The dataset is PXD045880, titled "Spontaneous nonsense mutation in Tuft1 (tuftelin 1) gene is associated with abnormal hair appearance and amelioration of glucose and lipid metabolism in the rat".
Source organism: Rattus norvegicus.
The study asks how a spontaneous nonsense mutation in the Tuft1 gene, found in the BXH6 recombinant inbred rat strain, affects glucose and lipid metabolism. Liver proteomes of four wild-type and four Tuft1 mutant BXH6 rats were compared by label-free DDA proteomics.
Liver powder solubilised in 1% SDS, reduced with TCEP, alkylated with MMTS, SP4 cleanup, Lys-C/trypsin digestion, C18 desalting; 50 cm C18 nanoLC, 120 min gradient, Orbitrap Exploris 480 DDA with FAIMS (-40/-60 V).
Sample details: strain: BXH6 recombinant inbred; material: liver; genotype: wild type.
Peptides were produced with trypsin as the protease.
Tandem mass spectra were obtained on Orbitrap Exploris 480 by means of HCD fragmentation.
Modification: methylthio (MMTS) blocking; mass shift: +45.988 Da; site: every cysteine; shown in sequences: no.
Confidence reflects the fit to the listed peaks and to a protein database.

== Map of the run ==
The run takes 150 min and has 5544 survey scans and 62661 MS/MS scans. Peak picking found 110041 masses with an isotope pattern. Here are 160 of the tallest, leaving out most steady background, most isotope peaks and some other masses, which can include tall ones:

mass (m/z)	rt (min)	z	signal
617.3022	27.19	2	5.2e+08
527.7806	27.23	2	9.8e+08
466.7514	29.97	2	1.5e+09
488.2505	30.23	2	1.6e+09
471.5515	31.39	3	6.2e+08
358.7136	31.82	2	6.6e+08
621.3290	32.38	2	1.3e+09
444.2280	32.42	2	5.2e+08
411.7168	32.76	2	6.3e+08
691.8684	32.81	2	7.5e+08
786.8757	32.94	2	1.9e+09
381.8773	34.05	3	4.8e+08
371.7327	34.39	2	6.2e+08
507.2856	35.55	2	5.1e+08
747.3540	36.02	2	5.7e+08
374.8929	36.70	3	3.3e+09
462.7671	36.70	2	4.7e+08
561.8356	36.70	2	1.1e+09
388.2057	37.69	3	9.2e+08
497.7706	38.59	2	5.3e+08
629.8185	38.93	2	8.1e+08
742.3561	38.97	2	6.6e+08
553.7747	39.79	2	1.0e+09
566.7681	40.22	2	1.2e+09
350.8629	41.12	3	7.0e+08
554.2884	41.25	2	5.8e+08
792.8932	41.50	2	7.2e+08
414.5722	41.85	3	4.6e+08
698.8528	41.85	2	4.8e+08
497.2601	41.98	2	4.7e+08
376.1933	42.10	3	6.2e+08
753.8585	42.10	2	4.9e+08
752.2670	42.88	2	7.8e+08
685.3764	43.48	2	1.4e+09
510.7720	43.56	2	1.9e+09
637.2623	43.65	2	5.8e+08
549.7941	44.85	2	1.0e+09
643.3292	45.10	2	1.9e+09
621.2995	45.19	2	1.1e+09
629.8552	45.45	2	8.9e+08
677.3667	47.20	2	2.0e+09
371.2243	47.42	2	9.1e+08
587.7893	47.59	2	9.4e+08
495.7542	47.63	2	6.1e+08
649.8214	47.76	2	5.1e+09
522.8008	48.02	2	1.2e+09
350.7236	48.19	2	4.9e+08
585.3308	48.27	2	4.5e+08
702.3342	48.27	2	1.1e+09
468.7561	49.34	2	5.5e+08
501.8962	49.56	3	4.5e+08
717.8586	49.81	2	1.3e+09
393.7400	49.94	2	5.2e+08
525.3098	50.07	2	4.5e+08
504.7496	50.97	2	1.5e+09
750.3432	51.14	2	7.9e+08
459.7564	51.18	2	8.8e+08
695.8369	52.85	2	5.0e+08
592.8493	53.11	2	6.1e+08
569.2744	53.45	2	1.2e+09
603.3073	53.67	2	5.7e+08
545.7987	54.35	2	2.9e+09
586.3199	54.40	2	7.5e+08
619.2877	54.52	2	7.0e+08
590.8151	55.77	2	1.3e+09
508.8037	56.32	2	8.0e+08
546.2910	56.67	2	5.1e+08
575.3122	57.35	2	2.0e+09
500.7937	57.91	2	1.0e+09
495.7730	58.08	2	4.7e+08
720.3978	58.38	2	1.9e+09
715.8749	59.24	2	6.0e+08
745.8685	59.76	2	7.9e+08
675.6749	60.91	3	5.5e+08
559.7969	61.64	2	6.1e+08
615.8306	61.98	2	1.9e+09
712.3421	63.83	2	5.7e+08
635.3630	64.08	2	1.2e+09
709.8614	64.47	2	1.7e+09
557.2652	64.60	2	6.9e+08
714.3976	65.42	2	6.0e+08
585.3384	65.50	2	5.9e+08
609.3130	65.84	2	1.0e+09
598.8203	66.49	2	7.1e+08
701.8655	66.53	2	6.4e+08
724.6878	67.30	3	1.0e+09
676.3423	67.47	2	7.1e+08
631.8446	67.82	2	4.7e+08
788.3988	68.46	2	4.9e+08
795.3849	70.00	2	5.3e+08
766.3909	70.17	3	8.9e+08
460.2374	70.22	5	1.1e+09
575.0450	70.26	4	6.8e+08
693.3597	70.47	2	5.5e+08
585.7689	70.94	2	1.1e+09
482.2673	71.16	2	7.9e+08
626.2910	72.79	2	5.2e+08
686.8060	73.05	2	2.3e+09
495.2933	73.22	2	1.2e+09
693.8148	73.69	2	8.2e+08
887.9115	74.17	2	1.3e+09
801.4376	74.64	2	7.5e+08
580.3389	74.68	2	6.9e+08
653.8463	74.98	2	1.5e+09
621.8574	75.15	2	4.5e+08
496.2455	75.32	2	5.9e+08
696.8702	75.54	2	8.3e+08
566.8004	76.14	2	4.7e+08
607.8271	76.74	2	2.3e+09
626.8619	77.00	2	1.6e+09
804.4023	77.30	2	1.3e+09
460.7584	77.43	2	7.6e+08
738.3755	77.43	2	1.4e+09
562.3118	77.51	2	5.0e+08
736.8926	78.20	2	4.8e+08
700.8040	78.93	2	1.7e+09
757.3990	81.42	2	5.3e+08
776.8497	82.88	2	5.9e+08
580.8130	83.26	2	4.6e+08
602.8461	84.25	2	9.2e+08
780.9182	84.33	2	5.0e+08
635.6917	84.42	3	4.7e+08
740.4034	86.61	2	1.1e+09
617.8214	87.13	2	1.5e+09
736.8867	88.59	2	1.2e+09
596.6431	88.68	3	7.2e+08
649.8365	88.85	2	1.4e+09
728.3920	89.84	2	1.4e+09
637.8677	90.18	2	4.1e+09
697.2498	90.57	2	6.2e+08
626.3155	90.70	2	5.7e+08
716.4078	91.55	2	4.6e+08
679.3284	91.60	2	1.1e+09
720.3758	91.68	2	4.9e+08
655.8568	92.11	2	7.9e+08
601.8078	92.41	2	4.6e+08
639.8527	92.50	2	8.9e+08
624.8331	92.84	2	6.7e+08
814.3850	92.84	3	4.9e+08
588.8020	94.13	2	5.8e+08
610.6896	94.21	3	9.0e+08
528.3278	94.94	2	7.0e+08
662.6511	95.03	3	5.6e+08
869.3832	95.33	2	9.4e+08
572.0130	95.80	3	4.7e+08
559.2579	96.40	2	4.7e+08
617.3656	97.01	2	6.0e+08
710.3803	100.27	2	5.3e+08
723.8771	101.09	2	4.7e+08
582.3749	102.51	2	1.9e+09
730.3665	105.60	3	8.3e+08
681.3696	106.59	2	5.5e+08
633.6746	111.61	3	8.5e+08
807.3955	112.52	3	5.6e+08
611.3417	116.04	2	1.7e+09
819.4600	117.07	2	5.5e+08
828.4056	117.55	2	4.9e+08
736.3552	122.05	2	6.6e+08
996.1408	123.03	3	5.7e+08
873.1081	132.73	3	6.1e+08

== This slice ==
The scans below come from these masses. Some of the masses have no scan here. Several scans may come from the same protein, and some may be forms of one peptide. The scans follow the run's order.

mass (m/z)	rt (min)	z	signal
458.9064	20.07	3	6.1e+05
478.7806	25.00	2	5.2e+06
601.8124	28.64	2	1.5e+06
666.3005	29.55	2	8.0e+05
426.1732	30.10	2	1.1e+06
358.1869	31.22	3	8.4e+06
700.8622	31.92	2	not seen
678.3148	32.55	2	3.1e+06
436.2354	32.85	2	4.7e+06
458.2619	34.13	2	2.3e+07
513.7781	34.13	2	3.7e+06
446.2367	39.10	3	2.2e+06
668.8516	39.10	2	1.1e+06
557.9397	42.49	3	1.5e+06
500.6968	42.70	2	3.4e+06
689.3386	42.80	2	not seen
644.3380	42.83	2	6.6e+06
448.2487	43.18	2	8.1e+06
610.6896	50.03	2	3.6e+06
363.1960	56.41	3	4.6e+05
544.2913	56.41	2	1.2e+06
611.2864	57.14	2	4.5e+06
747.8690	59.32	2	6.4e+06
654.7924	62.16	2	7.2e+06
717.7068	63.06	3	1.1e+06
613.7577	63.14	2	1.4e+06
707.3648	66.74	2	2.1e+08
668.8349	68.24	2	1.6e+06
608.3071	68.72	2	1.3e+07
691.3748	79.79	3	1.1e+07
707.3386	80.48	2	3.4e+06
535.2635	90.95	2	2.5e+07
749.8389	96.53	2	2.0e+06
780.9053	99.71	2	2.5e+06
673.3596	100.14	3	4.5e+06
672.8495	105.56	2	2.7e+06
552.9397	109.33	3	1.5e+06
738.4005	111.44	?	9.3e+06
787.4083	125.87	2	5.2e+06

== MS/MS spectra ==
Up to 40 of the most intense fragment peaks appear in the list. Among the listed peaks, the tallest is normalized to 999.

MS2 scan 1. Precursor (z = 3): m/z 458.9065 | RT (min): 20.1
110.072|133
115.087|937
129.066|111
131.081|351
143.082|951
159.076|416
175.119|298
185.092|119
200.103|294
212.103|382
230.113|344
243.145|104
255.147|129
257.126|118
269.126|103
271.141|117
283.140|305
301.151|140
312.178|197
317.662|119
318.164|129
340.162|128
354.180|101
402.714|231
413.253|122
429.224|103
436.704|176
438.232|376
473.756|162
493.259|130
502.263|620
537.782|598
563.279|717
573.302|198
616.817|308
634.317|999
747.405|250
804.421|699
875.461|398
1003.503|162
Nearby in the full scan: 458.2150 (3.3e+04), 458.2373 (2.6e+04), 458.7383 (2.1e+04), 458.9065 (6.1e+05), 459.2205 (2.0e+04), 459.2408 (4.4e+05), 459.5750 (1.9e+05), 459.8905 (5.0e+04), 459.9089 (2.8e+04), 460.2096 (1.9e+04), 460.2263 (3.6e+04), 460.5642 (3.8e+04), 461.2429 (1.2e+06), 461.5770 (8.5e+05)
Ranking:
1. AASAAGAAGLAGGHHR - 99%
Peaks accounted for: imm(H) 110.07; a2 115.09; AG internal 129.07; AS-CO internal 131.08; b2 143.08; AS internal 159.08; y1 175.12; AAG internal 200.10; b3-H2O 212.10; b3 230.11; GAAG internal 257.13; AAGA internal 271.14; b4-H2O 283.14; b4 301.15; y2 312.18; y6++ 317.66; b5-H2O 354.18; y8++ 402.71; y9++ 438.23; y10++ 473.76; y11++ 502.26; y12++ 537.78; y5 563.28; y13++ 573.30; y14++ 616.82; y6 634.32; y7 747.41; y8 804.42; y9 875.46

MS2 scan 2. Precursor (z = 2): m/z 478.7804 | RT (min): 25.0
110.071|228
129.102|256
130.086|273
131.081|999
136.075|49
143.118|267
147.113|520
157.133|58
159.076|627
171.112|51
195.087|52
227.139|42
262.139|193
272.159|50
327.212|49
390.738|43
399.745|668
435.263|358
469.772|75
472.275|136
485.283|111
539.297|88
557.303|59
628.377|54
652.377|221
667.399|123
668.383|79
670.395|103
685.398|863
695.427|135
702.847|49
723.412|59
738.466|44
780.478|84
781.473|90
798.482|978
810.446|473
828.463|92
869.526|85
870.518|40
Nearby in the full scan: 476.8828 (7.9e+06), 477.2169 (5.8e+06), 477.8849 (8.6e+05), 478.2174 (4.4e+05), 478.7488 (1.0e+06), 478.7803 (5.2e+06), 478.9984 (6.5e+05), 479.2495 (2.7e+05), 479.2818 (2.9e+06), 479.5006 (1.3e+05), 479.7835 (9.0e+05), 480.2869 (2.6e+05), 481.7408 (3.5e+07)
Ranking:
1. SALGRPLDK - 99%
Peaks accounted for: y1-H2O 129.10; y1-NH3 130.09; a2 131.08; LG-CO internal 143.12; y1 147.11; b2 159.08; LG internal 171.11; y2 262.14; b3 272.16; LGR internal 327.21; y7-H2O++ 390.74; y7++ 399.75; y8++ 435.26; prec-H2O++ 469.77; y4 472.28; b5 485.28; y5 628.38; y6 685.40; y7-H2O 780.48; y7 798.48; b8 810.45; y8 869.53

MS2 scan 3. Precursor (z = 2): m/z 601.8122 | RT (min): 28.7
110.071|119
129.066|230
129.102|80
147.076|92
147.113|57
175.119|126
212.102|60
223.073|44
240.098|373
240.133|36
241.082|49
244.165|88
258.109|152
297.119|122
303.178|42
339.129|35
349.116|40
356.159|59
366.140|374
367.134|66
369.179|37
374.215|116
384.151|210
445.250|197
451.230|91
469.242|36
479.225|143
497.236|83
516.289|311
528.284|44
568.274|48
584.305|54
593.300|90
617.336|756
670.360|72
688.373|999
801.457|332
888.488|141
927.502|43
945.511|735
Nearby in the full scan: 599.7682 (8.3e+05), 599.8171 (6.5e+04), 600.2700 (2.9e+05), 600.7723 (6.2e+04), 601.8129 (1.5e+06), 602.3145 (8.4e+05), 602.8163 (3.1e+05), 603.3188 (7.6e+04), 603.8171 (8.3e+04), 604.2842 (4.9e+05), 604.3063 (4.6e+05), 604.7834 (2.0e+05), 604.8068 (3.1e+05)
Ranking:
1. EQGSLATAAAQR - 99%
Peaks accounted for: y1 175.12; b2-H2O 240.10; b2-NH3 241.08; b2 258.11; b3-H2O 297.12; y2 303.18; y3 374.22; b4-H2O 384.15; y4 445.25; b5-H2O 497.24; y5 516.29; y11-H2O++ 528.28; b6-H2O 568.27; prec-NH3++ 593.30; y6 617.34; y7-H2O 670.36; y7 688.37; y8 801.46; y9 888.49; y10-H2O 927.50; y10 945.51

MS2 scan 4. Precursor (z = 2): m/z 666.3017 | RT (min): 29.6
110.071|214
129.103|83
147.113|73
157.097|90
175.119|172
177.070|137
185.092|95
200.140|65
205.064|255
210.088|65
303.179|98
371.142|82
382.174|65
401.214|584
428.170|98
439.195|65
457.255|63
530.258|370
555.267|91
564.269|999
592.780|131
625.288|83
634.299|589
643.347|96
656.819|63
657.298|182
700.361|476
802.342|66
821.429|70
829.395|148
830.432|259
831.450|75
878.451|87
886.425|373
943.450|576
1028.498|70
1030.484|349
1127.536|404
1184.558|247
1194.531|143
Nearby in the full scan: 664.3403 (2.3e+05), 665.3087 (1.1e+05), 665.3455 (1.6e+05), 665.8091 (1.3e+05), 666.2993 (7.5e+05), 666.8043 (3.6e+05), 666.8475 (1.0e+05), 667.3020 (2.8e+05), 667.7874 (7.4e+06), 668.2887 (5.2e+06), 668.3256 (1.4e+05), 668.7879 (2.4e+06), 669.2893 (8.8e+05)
Ranking:
1. M(+15.99)GPSGGEGIEPER - 99%
Peaks accounted for: PS-CO internal 157.10; y1 175.12; a2 177.07; PS internal 185.09; b2 205.06; b4-H2O 371.14; b5-CH4SO 382.17; y3 401.21; b6-CH4SO 439.20; y4 530.26; y11-H2O++ 555.27; y11++ 564.27; y12++ 592.78; prec-CH4SO++ 634.30; y5 643.35; prec-H2O++ 657.30; y6 700.36; b9 802.34; y8 886.43; y9 943.45; y10 1030.48; y11 1127.54; y12 1184.56

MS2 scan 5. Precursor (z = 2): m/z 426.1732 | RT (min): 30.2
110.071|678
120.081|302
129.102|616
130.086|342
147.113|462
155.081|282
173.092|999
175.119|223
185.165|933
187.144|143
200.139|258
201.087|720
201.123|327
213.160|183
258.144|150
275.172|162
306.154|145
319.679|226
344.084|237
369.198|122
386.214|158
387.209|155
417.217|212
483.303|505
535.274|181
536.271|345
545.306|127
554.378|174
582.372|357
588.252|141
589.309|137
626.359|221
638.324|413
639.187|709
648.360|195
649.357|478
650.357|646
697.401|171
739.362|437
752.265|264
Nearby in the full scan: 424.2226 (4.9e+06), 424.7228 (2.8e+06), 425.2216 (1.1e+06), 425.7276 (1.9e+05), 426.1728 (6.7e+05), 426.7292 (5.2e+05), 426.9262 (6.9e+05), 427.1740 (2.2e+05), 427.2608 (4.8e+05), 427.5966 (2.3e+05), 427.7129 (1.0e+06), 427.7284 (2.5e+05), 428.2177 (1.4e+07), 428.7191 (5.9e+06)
Ranking:
1. VICGHCK - 90%
Peaks accounted for: imm(H) 110.07; y1-H2O 129.10; y1-NH3 130.09; y1 147.11; a2 185.17; b2 213.16; CGH internal 344.08; y5 639.19; y6 752.27

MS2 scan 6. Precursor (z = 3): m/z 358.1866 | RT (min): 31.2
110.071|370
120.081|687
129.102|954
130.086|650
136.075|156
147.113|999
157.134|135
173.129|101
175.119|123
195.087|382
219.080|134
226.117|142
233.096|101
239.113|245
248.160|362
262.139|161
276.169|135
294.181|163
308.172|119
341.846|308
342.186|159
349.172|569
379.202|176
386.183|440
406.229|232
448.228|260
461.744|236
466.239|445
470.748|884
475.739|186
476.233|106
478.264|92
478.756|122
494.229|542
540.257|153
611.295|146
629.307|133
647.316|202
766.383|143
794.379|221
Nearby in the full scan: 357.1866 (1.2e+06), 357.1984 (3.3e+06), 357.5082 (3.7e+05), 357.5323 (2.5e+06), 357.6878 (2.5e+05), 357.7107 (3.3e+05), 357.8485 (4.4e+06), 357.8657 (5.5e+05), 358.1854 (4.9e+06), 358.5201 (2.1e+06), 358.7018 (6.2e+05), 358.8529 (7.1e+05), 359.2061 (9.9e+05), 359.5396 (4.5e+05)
Ranking:
1. GHITGIDMTK - 99%
Peaks accounted for: imm(H) 110.07; y1-H2O 129.10; y1-NH3 130.09; y1 147.11; b2 195.09; y2 248.16; b3 308.17; y3 379.20; b5-H2O 448.23; b5 466.24; y4 494.23

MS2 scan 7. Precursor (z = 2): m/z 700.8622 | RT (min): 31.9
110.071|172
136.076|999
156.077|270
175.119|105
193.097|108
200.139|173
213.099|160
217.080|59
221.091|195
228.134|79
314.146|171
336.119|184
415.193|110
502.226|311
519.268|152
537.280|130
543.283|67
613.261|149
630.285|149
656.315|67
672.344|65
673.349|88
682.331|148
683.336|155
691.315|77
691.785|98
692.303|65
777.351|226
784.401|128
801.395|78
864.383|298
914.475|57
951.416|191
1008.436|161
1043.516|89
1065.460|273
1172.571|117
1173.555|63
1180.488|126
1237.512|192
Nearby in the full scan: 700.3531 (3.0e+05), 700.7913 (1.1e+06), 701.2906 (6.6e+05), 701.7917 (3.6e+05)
Ranking:
1. SEVSTIHLQSSGR - 90%
Peaks accounted for: imm(H) 110.07; y1 175.12; b2 217.08; y10++ 543.28; y7 784.40
Probably mixed in: NIEELQQQNQR, 2+, precursor 700.35. Ions: b2 228.13; y6 801.40; y7 914.48; y8 1043.52; y9 1172.57

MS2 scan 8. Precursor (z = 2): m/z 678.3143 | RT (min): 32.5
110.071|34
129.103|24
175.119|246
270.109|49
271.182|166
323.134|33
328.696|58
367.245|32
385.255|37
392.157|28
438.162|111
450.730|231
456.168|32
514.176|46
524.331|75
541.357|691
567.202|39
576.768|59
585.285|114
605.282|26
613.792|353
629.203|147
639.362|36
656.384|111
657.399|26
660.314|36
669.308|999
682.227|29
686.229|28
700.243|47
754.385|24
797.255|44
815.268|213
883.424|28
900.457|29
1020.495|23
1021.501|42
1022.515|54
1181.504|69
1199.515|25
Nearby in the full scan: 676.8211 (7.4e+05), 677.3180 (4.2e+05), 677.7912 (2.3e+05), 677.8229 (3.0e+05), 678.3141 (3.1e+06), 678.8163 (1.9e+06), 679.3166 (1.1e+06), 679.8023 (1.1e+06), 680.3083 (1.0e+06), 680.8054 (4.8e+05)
Ranking:
1. EGPGDEDDPLRR - 99%
Peaks accounted for: y1 175.12; PGD internal 270.11; b4-H2O 323.13; PLR internal 367.25; b5-H2O 438.16; y7++ 450.73; b5 456.17; PGDED internal 514.18; y4-NH3 524.33; y4 541.36; b6-H2O 567.20; y10-NH3++ 576.77; y10++ 585.29; y11-NH3++ 605.28; y11++ 613.79; PGDEDD internal 629.20; y5-NH3 639.36; y5 656.38; prec-H2O++ 669.31; b7-H2O 682.23; b7 700.24; y6-NH3 754.39; b8-H2O 797.26; b8 815.27; y7-NH3 883.42; y7 900.46; b11 1181.50

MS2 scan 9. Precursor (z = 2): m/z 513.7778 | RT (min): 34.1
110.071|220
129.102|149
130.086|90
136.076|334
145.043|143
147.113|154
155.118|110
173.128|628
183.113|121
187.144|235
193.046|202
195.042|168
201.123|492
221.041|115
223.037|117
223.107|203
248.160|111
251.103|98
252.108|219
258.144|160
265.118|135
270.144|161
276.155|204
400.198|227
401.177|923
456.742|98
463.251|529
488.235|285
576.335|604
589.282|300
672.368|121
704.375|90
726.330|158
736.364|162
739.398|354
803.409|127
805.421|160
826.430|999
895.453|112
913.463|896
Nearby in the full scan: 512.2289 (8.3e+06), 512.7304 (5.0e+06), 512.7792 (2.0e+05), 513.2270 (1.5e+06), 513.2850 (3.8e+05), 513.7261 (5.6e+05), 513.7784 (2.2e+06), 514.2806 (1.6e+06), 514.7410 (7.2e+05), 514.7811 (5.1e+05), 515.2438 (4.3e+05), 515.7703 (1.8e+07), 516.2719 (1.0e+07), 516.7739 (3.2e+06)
Ranking:
1. LSSYLSQTK - 99%
Peaks accounted for: y1-H2O 129.10; y1-NH3 130.09; imm(Y) 136.08; y1 147.11; a2 173.13; b2-H2O 183.11; b2 201.12; SY-CO internal 223.11; y2 248.16; SY internal 251.10; b3-H2O 270.14; y4 463.25; y5 576.34; y6 739.40; y7 826.43; y8-H2O 895.45; y8 913.46

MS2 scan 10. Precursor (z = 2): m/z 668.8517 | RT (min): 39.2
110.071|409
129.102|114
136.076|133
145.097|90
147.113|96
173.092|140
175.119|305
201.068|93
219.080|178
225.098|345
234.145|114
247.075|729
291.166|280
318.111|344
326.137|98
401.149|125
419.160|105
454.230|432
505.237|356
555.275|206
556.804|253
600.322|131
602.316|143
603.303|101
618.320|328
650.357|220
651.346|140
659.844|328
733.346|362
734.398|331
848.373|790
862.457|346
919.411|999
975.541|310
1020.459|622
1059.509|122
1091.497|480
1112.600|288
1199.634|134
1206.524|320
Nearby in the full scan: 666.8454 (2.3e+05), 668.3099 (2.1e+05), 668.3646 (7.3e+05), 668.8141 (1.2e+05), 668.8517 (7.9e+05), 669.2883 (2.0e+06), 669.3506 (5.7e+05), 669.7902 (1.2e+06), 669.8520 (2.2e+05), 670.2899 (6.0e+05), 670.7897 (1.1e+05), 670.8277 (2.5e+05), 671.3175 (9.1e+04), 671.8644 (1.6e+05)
Ranking:
1. HSHIQPWYLR - 99%
Peaks accounted for: imm(H) 110.07; imm(Y) 136.08; y1 175.12; b2 225.10; y8++ 556.80; y9++ 600.32; b5 603.30; prec-H2O++ 659.84; y5 734.40; y6 862.46; y7 975.54; y8 1112.60; y9 1199.63

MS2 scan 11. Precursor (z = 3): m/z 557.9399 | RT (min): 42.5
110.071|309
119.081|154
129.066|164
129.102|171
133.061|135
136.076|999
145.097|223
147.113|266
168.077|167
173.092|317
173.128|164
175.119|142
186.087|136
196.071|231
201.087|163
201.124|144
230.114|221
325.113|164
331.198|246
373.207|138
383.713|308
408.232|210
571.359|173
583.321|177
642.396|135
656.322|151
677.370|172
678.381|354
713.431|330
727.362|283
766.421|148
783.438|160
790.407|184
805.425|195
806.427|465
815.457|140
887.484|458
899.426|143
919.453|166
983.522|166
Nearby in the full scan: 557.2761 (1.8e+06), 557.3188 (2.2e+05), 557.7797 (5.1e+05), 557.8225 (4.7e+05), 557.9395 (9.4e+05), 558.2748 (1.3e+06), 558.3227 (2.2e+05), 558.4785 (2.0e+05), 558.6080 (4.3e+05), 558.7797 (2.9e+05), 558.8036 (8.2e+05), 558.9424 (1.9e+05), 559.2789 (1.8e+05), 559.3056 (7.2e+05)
Ranking:
1. ATMGQAEEATVGHIEK - 90%
Peaks accounted for: imm(H) 110.07; y1-H2O 129.10; a2 145.10; y1 147.11; b2 173.09; y7-NH3++ 383.71; y5 583.32; y7 783.44; y9 983.52

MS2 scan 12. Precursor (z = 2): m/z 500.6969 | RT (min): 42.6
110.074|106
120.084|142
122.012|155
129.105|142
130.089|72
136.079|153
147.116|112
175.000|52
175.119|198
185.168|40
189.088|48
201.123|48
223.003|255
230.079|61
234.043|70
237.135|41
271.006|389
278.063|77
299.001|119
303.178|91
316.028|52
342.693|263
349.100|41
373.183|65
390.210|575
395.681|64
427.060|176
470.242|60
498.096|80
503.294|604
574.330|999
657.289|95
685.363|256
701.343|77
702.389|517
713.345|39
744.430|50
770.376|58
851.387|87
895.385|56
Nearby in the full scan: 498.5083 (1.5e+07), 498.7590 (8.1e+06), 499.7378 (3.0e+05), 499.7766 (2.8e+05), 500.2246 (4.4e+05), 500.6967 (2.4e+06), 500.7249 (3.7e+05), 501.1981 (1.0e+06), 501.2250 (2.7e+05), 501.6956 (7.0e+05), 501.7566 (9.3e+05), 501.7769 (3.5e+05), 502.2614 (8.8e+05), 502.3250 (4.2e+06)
Ranking:
1. CCQALSQR - 99%
Peaks accounted for: y1 175.12; LS internal 201.12; a2 271.01; CQ internal 278.06; b2 299.00; y2 303.18; y6-H2O++ 342.69; CQA internal 349.10; y3-NH3 373.18; y3 390.21; b3 427.06; b4 498.10; y4 503.29; y5 574.33; y6-NH3 685.36; y6 702.39; y7 851.39

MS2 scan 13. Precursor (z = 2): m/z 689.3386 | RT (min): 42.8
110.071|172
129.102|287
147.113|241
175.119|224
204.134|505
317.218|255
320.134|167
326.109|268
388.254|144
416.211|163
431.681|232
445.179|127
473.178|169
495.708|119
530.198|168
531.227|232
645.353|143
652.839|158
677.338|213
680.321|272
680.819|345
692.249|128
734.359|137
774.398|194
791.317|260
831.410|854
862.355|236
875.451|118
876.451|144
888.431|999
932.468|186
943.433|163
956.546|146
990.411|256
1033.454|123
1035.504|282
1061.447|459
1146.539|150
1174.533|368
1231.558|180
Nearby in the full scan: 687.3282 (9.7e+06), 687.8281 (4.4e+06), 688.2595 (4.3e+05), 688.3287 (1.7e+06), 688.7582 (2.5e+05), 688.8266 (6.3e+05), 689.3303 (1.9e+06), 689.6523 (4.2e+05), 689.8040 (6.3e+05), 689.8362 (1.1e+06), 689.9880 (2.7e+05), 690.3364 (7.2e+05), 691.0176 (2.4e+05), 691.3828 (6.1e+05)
Ranking:
1. RQCEEVAQALGK - 99%
Peaks accounted for: y1-H2O 129.10; y1 147.11; y2 204.13; y3 317.22; y4 388.25; b7++ 431.68; b8++ 495.71; b9++ 531.23; prec-NH3++ 680.82; b5 692.25; b6 791.32; b7 862.36; b8 990.41; a9 1033.45; b9 1061.45; a10 1146.54; b10 1174.53; b11 1231.56
Probably mixed in: ESDDGTEELEVR, 2+, precursor 689.80. Ions: y1 175.12; y5 645.35; y6 774.40; y7 875.45; y8 932.47

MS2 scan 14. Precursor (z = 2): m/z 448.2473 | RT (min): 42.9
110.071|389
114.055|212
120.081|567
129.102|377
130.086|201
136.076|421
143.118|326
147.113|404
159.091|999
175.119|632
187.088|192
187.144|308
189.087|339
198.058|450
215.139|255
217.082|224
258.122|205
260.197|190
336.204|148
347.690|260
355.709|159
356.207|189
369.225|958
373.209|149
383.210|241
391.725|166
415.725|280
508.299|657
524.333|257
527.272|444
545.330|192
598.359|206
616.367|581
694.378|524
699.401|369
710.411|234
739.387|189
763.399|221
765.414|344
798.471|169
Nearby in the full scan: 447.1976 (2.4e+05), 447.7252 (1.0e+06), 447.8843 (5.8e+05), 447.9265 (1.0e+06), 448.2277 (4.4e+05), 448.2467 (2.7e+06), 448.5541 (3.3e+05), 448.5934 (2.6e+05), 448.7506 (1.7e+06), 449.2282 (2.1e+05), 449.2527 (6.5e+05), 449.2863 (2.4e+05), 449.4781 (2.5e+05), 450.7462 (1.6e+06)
Ranking:
1. (+42.01)-AAWRPPR - 98%
Peaks accounted for: b1 114.06; imm(W) 159.09; y1 175.12; AW internal 258.12; y5-NH3++ 347.69; y5++ 356.21; y3 369.23; y6-NH3++ 383.21; y6++ 391.73; y4-NH3 508.30; b4 527.27; y5-NH3 694.38; y6-NH3 765.41
Probably mixed in: SEITLVTPKPEK, 3+, precursor 447.93. Ions: y1 147.11; b2 217.08; y3 373.21; y5 598.36; y6 699.40; y7 798.47

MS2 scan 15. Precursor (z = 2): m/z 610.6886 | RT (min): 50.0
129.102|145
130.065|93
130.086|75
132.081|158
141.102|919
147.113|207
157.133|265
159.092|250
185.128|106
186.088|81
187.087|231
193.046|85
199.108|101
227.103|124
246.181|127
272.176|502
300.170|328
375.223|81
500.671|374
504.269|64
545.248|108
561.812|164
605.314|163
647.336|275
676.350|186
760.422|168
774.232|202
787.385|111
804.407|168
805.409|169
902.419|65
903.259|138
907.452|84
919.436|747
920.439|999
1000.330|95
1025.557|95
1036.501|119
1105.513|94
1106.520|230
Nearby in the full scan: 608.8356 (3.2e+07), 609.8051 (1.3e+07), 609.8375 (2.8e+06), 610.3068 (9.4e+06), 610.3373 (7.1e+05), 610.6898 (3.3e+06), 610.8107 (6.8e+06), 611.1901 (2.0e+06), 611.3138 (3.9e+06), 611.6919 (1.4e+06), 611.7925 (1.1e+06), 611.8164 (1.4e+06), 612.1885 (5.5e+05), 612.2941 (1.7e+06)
Ranking:
1. CAPEGTGGCCGK - 90%
Peaks accounted for: y1-H2O 129.10; y1-NH3 130.09; y1 147.11; a2 193.05; y10++ 500.67; y8 774.23; y10 1000.33
Probably mixed in: LWDQATEEVK, 2+, precursor 609.81. Ions: y2 246.18; b2 300.17; y3 375.22; y4 504.27; y5 605.31; y6 676.35; y7 804.41; y8 919.44; y9 1105.51

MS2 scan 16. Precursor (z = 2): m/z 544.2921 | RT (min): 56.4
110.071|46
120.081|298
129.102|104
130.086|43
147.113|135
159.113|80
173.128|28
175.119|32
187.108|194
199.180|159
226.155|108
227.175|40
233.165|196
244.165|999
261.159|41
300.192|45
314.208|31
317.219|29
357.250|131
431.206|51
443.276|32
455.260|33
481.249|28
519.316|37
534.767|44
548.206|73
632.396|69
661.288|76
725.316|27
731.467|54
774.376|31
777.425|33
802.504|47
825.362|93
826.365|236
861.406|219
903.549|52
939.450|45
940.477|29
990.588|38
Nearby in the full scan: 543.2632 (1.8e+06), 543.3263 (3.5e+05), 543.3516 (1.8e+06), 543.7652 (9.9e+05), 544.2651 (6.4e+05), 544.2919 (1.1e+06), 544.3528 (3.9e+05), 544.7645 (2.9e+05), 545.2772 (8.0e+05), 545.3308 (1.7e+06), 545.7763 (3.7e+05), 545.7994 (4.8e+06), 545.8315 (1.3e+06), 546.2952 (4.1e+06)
Ranking:
1. LISIIHSCR - 99%
Peaks accounted for: imm(H) 110.07; y1 175.12; a2 199.18; b2 227.18; b3 314.21; y7++ 431.21; y4 548.21; y5 661.29; y6 774.38; y7 861.41

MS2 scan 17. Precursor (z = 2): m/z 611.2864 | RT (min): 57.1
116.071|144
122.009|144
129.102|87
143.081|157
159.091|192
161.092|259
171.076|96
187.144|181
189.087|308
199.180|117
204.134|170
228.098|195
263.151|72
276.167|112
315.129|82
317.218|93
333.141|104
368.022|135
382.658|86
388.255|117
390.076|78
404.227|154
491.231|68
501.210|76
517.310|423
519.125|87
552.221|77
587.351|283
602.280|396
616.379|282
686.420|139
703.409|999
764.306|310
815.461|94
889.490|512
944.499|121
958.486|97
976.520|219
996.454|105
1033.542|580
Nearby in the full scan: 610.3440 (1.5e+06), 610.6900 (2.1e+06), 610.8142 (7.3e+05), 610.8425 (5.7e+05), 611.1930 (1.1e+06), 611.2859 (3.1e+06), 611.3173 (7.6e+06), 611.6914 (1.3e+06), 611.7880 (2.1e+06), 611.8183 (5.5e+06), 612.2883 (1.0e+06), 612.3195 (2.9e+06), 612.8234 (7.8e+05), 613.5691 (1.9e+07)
Relative to scan 13, this peptide measures about 156.10 Da lighter. Recurring here: scan 13's y2, y3 and y4.
Ranking:
1. QCEEVAQALGK - 99%
Peaks accounted for: y1-H2O 129.10; y2 204.13; y3 317.22; y4 388.26; b3-NH3 390.08; b4-NH3 519.13; y6 587.35; prec-H2O++ 602.28; y7 686.42; y8 815.46; y9 944.50
Probably mixed in: STGSWSVLQTR, 2+, precursor 611.32. Ions: b2 189.09; y2 276.17; b4 333.14; y3 404.23; y4 517.31; y5 616.38; y6 703.41; y7 889.49; y8 976.52; y9 1033.54

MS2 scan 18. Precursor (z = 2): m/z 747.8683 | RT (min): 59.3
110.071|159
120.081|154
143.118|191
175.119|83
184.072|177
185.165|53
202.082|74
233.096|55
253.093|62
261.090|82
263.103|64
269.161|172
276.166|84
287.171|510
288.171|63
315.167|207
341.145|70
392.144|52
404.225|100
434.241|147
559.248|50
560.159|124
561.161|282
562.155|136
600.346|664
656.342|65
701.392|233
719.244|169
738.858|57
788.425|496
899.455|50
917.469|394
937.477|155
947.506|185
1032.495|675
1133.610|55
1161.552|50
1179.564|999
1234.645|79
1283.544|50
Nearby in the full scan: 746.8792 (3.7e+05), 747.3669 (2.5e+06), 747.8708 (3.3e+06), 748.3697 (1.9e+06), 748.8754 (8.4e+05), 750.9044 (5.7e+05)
Ranking:
1. GSGIFDESTPVQTR as its M+1 isotope - 90%
Peaks accounted for: imm(F) 120.08; y1 175.12; b3-H2O 184.07; b3 202.08; FD internal 263.10; y2 276.17; a4 287.17; b4 315.17; FDE internal 392.14; y3 404.23; b6-H2O 559.25; y5 600.35; y6 701.39; prec-NH3++ 738.86; y7 788.43; y8-H2O 899.46; y8 917.47; y9 1032.50; y10-H2O 1161.55; y10 1179.56

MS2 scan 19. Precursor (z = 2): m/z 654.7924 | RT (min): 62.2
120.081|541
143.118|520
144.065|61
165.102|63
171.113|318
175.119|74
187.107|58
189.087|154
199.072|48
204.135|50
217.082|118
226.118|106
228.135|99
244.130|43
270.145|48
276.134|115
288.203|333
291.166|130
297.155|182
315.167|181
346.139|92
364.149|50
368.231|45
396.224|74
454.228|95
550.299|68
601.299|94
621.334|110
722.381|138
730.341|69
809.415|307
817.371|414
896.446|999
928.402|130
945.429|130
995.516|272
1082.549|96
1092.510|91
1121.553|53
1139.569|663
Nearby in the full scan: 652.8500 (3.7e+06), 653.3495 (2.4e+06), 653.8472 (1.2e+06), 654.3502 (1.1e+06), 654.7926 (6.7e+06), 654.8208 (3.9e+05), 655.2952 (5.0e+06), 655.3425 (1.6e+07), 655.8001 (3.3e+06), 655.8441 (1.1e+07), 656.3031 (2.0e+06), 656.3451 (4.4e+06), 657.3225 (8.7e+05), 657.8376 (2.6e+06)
Ranking:
1. DTFQSEFYSGK - 99%
Peaks accounted for: imm(F) 120.08; y2-NH3 187.11; a2 189.09; b2-H2O 199.07; y2 204.14; b2 217.08; y3 291.17; b3-H2O 346.14; b3 364.15; y4 454.23; y5 601.30; y6 730.34; y7 817.37; y8-NH3 928.40; y8 945.43; y9 1092.51
Probably mixed in: AVGSVSSTAFDIR, 2+, precursor 655.34. Ions: b2 171.11; y1 175.12; b3 228.14; y2 288.20; b4 315.17; y4 550.30; y5 621.33; y6 722.38; y7 809.42; y8 896.45; y9 995.52; y10 1082.55; y11 1139.57

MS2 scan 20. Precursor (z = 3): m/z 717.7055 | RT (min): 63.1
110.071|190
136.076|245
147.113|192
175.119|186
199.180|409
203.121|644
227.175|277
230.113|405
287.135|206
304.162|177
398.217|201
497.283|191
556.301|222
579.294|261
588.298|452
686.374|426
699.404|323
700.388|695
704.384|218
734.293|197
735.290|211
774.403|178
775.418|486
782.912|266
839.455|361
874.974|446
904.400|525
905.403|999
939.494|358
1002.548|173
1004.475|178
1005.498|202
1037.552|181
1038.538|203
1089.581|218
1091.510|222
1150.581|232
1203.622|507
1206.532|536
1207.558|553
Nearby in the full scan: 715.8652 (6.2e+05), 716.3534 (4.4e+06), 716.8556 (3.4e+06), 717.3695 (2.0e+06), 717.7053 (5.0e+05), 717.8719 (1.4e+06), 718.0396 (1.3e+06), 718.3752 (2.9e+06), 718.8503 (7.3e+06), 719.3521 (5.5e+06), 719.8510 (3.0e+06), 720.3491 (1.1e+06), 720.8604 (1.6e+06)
Ranking:
1. AAMEALQSQALHATSQQPLR - 90%
Peaks accounted for: imm(H) 110.07; y1 175.12; y14-NH3++ 774.40; y14++ 782.91; y15++ 839.46; y16++ 874.97; y17++ 939.49; y9 1037.55
Probably mixed in: MVNSNLASVEELK, 2+, precursor 717.37. Ions: y1 147.11; y6 704.38; y7 775.42; y9 1002.55; y10 1089.58; y11 1203.62

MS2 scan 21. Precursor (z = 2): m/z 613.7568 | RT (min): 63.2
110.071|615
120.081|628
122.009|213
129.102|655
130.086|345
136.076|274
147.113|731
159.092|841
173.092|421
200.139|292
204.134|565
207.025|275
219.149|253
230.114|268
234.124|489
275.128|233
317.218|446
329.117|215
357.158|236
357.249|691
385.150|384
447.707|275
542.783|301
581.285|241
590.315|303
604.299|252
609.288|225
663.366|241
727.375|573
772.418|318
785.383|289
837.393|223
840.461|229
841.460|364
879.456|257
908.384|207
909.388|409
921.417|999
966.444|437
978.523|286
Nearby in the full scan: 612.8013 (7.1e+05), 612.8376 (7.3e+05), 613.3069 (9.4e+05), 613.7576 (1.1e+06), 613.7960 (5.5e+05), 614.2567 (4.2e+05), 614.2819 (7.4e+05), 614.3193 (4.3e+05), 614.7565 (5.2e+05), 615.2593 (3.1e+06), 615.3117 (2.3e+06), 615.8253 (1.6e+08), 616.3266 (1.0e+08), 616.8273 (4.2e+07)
Ranking:
1. CGVCNEATPIK - 99%
Peaks accounted for: a1 122.01; y1-H2O 129.10; y1-NH3 130.09; y1 147.11; b2 207.03; y3 357.25; y7 772.42; y8 921.42

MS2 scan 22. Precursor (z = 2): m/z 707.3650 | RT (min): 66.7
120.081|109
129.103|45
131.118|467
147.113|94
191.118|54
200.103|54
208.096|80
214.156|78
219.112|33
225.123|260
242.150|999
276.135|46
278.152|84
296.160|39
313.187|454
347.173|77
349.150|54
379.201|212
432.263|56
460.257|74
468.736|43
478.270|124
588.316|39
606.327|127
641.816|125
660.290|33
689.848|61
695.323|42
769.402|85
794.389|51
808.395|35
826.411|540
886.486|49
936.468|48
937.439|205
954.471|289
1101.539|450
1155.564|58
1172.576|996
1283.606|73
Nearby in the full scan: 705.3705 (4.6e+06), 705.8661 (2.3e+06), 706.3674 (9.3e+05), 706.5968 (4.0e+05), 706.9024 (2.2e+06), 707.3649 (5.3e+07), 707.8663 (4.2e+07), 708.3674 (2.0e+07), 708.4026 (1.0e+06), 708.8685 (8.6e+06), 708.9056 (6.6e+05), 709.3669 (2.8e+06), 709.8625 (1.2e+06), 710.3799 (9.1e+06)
Ranking:
1. LQAFQGYQVTMK - 99%
Peaks accounted for: imm(F) 120.08; y1-H2O 129.10; y1 147.11; AF-CO internal 191.12; QA internal 200.10; a2 214.16; AF internal 219.11; b2-NH3 225.12; b2 242.15; FQ internal 276.14; y2 278.15; b3-NH3 296.16; b3 313.19; QAF internal 347.17; QGY internal 349.15; y3 379.20; a4 432.26; b4 460.26; y8-H2O++ 468.74; y4 478.27; b5 588.32; y5 606.33; y11-H2O++ 641.82; b7 808.40; y7 826.41; y8-NH3 937.44; y8 954.47; y9 1101.54; y10 1172.58; y11-NH3 1283.61

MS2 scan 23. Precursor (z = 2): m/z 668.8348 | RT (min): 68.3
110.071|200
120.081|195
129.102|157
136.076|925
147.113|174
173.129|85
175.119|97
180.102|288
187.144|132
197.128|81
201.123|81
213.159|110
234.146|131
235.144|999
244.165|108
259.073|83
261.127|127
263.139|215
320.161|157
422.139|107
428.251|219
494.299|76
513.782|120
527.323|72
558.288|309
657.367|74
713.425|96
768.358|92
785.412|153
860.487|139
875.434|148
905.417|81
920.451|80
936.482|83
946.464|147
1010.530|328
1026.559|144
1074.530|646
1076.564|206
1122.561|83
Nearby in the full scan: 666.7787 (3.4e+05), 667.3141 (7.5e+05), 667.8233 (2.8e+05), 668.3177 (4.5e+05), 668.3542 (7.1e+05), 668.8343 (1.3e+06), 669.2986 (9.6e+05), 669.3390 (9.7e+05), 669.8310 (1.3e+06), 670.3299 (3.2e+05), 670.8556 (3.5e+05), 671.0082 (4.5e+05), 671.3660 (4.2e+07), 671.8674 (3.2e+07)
Ranking:
1. YVGAAAM(+15.99)YFISK - 99%
Peaks accounted for: imm(F) 120.08; y1-H2O 129.10; imm(Y) 136.08; y1 147.11; IS-CO internal 173.13; IS internal 201.12; y2 234.15; a2 235.14; b2 263.14; b3 320.16; y4 494.30; y5 657.37; y7 875.43; y8 946.46; y10-CH4SO 1010.53; y10 1074.53

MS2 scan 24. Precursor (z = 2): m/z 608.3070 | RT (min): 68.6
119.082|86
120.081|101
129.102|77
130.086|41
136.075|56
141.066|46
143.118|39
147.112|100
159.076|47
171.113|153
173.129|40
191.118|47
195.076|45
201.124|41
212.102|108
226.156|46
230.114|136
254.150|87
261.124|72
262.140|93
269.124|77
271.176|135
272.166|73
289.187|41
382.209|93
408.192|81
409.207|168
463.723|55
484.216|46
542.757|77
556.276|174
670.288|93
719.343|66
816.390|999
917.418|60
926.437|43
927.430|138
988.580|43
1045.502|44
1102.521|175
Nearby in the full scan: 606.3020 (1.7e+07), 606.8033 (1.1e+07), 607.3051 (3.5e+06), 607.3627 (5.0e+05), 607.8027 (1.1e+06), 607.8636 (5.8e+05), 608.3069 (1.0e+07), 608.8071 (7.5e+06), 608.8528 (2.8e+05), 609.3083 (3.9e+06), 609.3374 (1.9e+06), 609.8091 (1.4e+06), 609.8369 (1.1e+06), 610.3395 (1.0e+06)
Ranking:
1. LGTQPYFFDK - 99%
Peaks accounted for: imm(F) 120.08; y1-H2O 129.10; y1-NH3 130.09; imm(Y) 136.08; GT-H2O internal 141.07; a2 143.12; y1 147.11; GT internal 159.08; b2 171.11; TQ-H2O internal 212.10; TQ internal 230.11; b3-H2O 254.15; PY internal 261.12; y2 262.14; b4-H2O 382.21; PYF internal 408.19; y3 409.21; y7-H2O++ 463.72; y9-H2O++ 542.76; y4 556.28; PYFFD internal 670.29; y5 719.34; y6 816.39; y7-H2O 926.44; y7-NH3 927.43; y8 1045.50; y9 1102.52

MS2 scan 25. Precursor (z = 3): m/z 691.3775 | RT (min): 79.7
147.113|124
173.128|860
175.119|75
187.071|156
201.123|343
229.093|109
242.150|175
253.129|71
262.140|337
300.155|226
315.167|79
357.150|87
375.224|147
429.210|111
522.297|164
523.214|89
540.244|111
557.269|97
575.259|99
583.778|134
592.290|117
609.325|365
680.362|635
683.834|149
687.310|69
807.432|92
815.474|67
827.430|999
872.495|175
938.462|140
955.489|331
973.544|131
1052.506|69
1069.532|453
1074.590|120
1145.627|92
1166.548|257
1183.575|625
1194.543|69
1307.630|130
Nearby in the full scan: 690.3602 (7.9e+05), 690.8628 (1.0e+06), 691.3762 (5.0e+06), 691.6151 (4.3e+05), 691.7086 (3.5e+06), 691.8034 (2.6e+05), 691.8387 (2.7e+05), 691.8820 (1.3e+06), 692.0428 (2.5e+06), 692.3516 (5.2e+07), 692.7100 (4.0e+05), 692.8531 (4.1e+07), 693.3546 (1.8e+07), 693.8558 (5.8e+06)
Ranking:
1. GELVASEIQATTGNSQVLVR - 90%
Peaks accounted for: y1 175.12; b2 187.07; b3 300.16; y7 815.47; y8 872.50; y9 973.54; y10 1074.59; y11 1145.63; b12-NH3 1183.58
Probably mixed in: SLNNQFASFIDK, 2+, precursor 692.35. Ions: y1 147.11; b2 201.12; y2 262.14; b3 315.17; y3 375.22; b4 429.21; b5 557.27; y5 609.33; y6 680.36; y7 827.43; y8 955.49; y9 1069.53

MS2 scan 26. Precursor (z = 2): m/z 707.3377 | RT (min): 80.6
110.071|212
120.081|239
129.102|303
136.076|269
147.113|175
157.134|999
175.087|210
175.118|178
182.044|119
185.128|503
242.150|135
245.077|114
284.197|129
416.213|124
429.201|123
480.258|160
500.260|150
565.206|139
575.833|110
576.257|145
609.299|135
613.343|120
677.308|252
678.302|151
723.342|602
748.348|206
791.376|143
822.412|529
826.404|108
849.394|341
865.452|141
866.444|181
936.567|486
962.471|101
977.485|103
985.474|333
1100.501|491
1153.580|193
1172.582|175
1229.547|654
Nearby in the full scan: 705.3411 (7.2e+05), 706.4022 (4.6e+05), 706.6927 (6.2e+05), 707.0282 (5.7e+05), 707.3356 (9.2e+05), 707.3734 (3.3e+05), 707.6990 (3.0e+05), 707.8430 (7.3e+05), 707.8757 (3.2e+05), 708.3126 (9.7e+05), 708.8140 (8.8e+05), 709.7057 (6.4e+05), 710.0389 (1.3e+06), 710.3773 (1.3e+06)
Ranking:
1. AIEDYVNEFSAR - 99%
Peaks accounted for: imm(F) 120.08; imm(Y) 136.08; a2 157.13; y1 175.12; b2 185.13; ED internal 245.08; b4 429.20; y4 480.26; y5 609.30; y6 723.34; y7 822.41; y8 985.47; y9 1100.50; y10 1229.55

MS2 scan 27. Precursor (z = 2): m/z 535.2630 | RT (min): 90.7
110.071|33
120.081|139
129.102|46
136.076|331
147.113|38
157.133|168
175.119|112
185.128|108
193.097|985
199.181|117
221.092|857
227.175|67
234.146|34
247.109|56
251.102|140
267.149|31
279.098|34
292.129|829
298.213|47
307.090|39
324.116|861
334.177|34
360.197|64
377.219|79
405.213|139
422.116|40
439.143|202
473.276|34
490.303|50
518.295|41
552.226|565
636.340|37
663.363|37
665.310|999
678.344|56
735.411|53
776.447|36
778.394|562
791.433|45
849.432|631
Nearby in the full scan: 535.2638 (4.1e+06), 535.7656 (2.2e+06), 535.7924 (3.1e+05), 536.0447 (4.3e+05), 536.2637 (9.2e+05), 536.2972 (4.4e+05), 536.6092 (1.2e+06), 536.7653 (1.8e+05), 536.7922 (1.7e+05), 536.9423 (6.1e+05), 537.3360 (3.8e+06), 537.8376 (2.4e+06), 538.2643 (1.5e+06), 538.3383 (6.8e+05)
Ranking:
1. GYALLIDCR - 99%
Peaks accounted for: imm(Y) 136.08; AL-CO internal 157.13; y1 175.12; AL internal 185.13; a2 193.10; LL-CO internal 199.18; b2 221.09; LL internal 227.18; b3 292.13; ALL internal 298.21; y2-NH3 307.09; y2 324.12; a4 377.22; b4 405.21; y3-NH3 422.12; y3 439.14; a5 490.30; b5 518.30; y4 552.23; y5 665.31; y6 778.39; y7 849.43

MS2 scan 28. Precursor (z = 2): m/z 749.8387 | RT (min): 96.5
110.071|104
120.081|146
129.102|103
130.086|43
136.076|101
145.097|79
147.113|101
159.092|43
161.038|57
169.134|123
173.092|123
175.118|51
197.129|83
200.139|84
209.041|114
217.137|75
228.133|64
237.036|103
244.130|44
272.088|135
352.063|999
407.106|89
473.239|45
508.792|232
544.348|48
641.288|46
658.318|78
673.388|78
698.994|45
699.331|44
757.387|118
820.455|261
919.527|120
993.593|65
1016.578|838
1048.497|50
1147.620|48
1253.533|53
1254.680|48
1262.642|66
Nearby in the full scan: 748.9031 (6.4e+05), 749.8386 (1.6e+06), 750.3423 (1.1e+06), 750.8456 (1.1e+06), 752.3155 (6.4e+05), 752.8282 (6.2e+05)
Ranking:
1. SCDMPVFENAVIK - 99%
Peaks accounted for: imm(F) 120.08; y1-H2O 129.10; y1-NH3 130.09; y1 147.11; PV-CO internal 169.13; PV internal 197.13; a2 209.04; b2 237.04; b3 352.06; PVFE internal 473.24; y9++ 508.79; y5 544.35; PVFENA internal 658.32; y6 673.39; y7 820.46; y8 919.53; y9 1016.58; y10 1147.62; y11 1262.64

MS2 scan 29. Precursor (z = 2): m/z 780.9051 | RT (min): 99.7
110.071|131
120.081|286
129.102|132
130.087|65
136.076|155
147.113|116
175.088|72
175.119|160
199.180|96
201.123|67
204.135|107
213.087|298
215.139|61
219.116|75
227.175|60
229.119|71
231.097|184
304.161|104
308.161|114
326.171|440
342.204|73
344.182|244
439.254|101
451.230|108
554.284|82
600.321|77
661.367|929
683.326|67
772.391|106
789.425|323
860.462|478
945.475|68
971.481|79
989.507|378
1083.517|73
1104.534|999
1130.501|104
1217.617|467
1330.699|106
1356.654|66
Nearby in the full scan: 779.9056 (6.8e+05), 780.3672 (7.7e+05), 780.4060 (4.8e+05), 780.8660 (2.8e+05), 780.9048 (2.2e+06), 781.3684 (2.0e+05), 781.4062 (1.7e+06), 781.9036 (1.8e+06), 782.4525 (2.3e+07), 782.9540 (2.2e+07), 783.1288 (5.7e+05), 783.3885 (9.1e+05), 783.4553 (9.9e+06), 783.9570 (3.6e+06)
Ranking:
1. ETLLDEAQPLFER - 99%
Peaks accounted for: imm(F) 120.08; y1 175.12; LL-CO internal 199.18; LD-CO internal 201.12; b2-H2O 213.09; TL internal 215.14; LL internal 227.18; LD internal 229.12; b2 231.10; y2 304.16; b3-H2O 326.17; LLD internal 342.20; b3 344.18; b4-H2O 439.25; y3 451.23; b5-H2O 554.28; y5 661.37; b6-H2O 683.33; prec-NH3++ 772.39; y6 789.43; y7 860.46; y8 989.51; y9 1104.53; y10 1217.62; y11 1330.70

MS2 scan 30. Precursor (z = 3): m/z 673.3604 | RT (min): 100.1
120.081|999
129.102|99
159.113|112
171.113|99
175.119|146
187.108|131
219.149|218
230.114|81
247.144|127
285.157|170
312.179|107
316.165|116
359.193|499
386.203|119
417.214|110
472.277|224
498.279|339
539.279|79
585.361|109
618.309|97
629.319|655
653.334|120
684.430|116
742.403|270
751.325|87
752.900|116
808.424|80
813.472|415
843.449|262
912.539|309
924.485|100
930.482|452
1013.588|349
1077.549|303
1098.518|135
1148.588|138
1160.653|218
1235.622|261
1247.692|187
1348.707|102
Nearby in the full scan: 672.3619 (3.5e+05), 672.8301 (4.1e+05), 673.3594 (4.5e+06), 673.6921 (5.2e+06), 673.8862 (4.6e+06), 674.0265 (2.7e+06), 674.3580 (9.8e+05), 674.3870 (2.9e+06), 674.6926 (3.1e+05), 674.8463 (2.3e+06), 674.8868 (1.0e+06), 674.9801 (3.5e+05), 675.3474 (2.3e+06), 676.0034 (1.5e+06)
Ranking:
1. LGNTQGVISAFSTIMSVHR - 99%
Peaks accounted for: imm(F) 120.08; b2 171.11; y1 175.12; TQ internal 230.11; b3 285.16; y2 312.18; b4 386.20; y4 498.28; y9++ 539.28; y11++ 618.31; y5 629.32; y6 742.40; y14++ 752.90; y15-NH3++ 808.42; y7 843.45; y8 930.48; y9 1077.55; y10 1148.59; y11 1235.62; y12 1348.71
Probably mixed in: VSFTVEVLLPDK, 2+, precursor 673.89. Ions: b2 187.11; y3 359.19; y4 472.28; y5 585.36; y6 684.43; y7 813.47; y8 912.54; y9 1013.59; y10 1160.65; y11 1247.69

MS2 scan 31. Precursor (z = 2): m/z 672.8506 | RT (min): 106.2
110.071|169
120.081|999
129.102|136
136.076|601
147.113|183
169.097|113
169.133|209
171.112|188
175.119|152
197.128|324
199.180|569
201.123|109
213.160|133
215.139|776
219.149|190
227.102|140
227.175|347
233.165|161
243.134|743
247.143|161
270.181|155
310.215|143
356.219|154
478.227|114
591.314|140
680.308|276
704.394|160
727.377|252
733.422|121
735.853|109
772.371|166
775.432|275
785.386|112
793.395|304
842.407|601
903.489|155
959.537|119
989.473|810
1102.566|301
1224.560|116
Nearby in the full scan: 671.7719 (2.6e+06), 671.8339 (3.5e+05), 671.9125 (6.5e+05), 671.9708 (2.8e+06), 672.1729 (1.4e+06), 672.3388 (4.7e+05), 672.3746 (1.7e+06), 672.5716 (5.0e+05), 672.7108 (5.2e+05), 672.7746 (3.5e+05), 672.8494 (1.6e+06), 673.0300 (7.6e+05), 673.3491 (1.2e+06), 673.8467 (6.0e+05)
Ranking:
1. ELIFDANFTFK - 99%
Peaks accounted for: imm(F) 120.08; y1-H2O 129.10; y1 147.11; LI-CO internal 199.18; a2 215.14; LI internal 227.18; b2 243.13; b3 356.22; y6 727.38; b7-H2O 785.39; y7 842.41; y8 989.47; y9 1102.57

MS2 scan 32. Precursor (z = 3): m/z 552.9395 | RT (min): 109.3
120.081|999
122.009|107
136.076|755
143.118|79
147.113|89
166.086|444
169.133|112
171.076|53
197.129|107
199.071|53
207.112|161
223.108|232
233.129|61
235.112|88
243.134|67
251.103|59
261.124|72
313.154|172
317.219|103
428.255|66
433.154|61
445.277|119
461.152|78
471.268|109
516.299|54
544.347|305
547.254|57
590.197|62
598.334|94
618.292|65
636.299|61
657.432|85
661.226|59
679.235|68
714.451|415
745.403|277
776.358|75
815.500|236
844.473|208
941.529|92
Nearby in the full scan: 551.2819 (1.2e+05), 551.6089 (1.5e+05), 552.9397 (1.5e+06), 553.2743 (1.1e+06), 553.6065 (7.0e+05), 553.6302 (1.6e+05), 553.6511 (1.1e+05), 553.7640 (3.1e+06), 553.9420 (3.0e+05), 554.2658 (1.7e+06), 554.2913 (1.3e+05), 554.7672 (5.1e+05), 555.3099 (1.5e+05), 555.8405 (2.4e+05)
Ranking:
1. ESCLEAYTGIVQGLK - 99%
Peaks accounted for: imm(Y) 136.08; y1 147.11; b2-H2O 199.07; LE internal 243.13; y3 317.22; y4-NH3 428.26; y4 445.28; b4-H2O 461.15; y10-H2O++ 516.30; y5 544.35; b5-H2O 590.20; y6 657.43; b6-H2O 661.23; b6 679.24; y7 714.45; y8 815.50

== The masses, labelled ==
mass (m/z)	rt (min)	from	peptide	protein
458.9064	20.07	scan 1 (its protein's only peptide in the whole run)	AASAAGAAGLAGGHHR	Gtf2e1 (rests on one peptide)
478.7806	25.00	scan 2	SALGRPLDK	Pdcd6ip
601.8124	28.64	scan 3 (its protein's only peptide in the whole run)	EQGSLATAAAQR	Hip1 (rests on one peptide)
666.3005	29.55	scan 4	M(+15.99)GPSGGEGIEPER	Lasp1
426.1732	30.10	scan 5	VICGHCK	Pip4p1
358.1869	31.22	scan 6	GHITGIDMTK	As3mt
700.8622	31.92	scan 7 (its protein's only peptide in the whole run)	SEVSTIHLQSSGR	Synm (rests on one peptide)
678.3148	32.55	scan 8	EGPGDEDDPLRR	Slc4a1
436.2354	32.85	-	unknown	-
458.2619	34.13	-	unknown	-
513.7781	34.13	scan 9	LSSYLSQTK	C9
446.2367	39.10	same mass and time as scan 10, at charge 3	HSHIQPWYLR	Ptges2
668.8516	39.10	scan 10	HSHIQPWYLR	Ptges2
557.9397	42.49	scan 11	ATMGQAEEATVGHIEK	Akap5
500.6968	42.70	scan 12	CCQALSQR	Mtx2
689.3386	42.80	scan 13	RQCEEVAQALGK	Galk1
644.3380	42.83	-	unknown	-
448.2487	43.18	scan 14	(+42.01)-AAWRPPR	Galk1
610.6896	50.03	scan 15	CAPEGTGGCCGK	As3mt
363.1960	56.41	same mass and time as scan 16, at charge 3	LISIIHSCR	Esyt1
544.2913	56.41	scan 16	LISIIHSCR	Esyt1
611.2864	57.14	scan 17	QCEEVAQALGK	Galk1
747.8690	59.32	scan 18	GSGIFDESTPVQTR as its M+1 isotope	Jpt2
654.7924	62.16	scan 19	DTFQSEFYSGK	Serpina3n
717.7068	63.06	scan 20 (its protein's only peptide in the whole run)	AAMEALQSQALHATSQQPLR	Septin8 (rests on one peptide)
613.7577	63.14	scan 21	CGVCNEATPIK	Pip4p1
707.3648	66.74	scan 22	LQAFQGYQVTMK	Otc
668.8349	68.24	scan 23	YVGAAAM(+15.99)YFISK	Ptges2
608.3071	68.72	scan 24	LGTQPYFFDK	Mtx2
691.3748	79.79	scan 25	GELVASEIQATTGNSQVLVR	Rdh11
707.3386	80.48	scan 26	AIEDYVNEFSAR	C9
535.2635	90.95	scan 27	GYALLIDCR	Galk1
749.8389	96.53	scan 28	SCDMPVFENAVIK	Cfhr2l1
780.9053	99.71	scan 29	ETLLDEAQPLFER	Dohh
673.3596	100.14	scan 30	LGNTQGVISAFSTIMSVHR	Atp5po
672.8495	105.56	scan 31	ELIFDANFTFK	As3mt
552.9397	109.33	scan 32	ESCLEAYTGIVQGLK	Kpnb1
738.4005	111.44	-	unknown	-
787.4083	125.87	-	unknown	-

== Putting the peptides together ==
- Scans 5 and 21: 2 peptides of Type 1 phosphatidylinositol 4,5-bisphosphate 4-phosphatase (Pip4p1, Q5PPM8). These scans cover residues 111-121 and 179-185 of its 284 residues.
- Scans 6, 15 and 31: 3 peptides of Arsenite methyltransferase (As3mt, Q8VHT6). These scans cover residues 96-105, 285-295 and 354-365 of its 369 residues.
- Scans 9 and 26: 2 peptides of Complement component C9 (C9, Q62930). These scans cover residues 285-293 and 506-517 of its 554 residues.
- Scans 10 and 23: 2 peptides of Prostaglandin E synthase 2 (Ptges2, D4AE56). These scans cover residues 279-290 and 355-364 of its 392 residues.
- Scans 12 and 24: 2 peptides of Metaxin-2 (Mtx2, F7FAZ7). These scans cover residues 189-206 of its 263 residues.
- Scans 13, 14, 17 and 27: 4 peptides of Galactokinase (Galk1, A0A8I6ARU6). These scans cover residues 2-8, 196-204 and 241-252 of its 441 residues.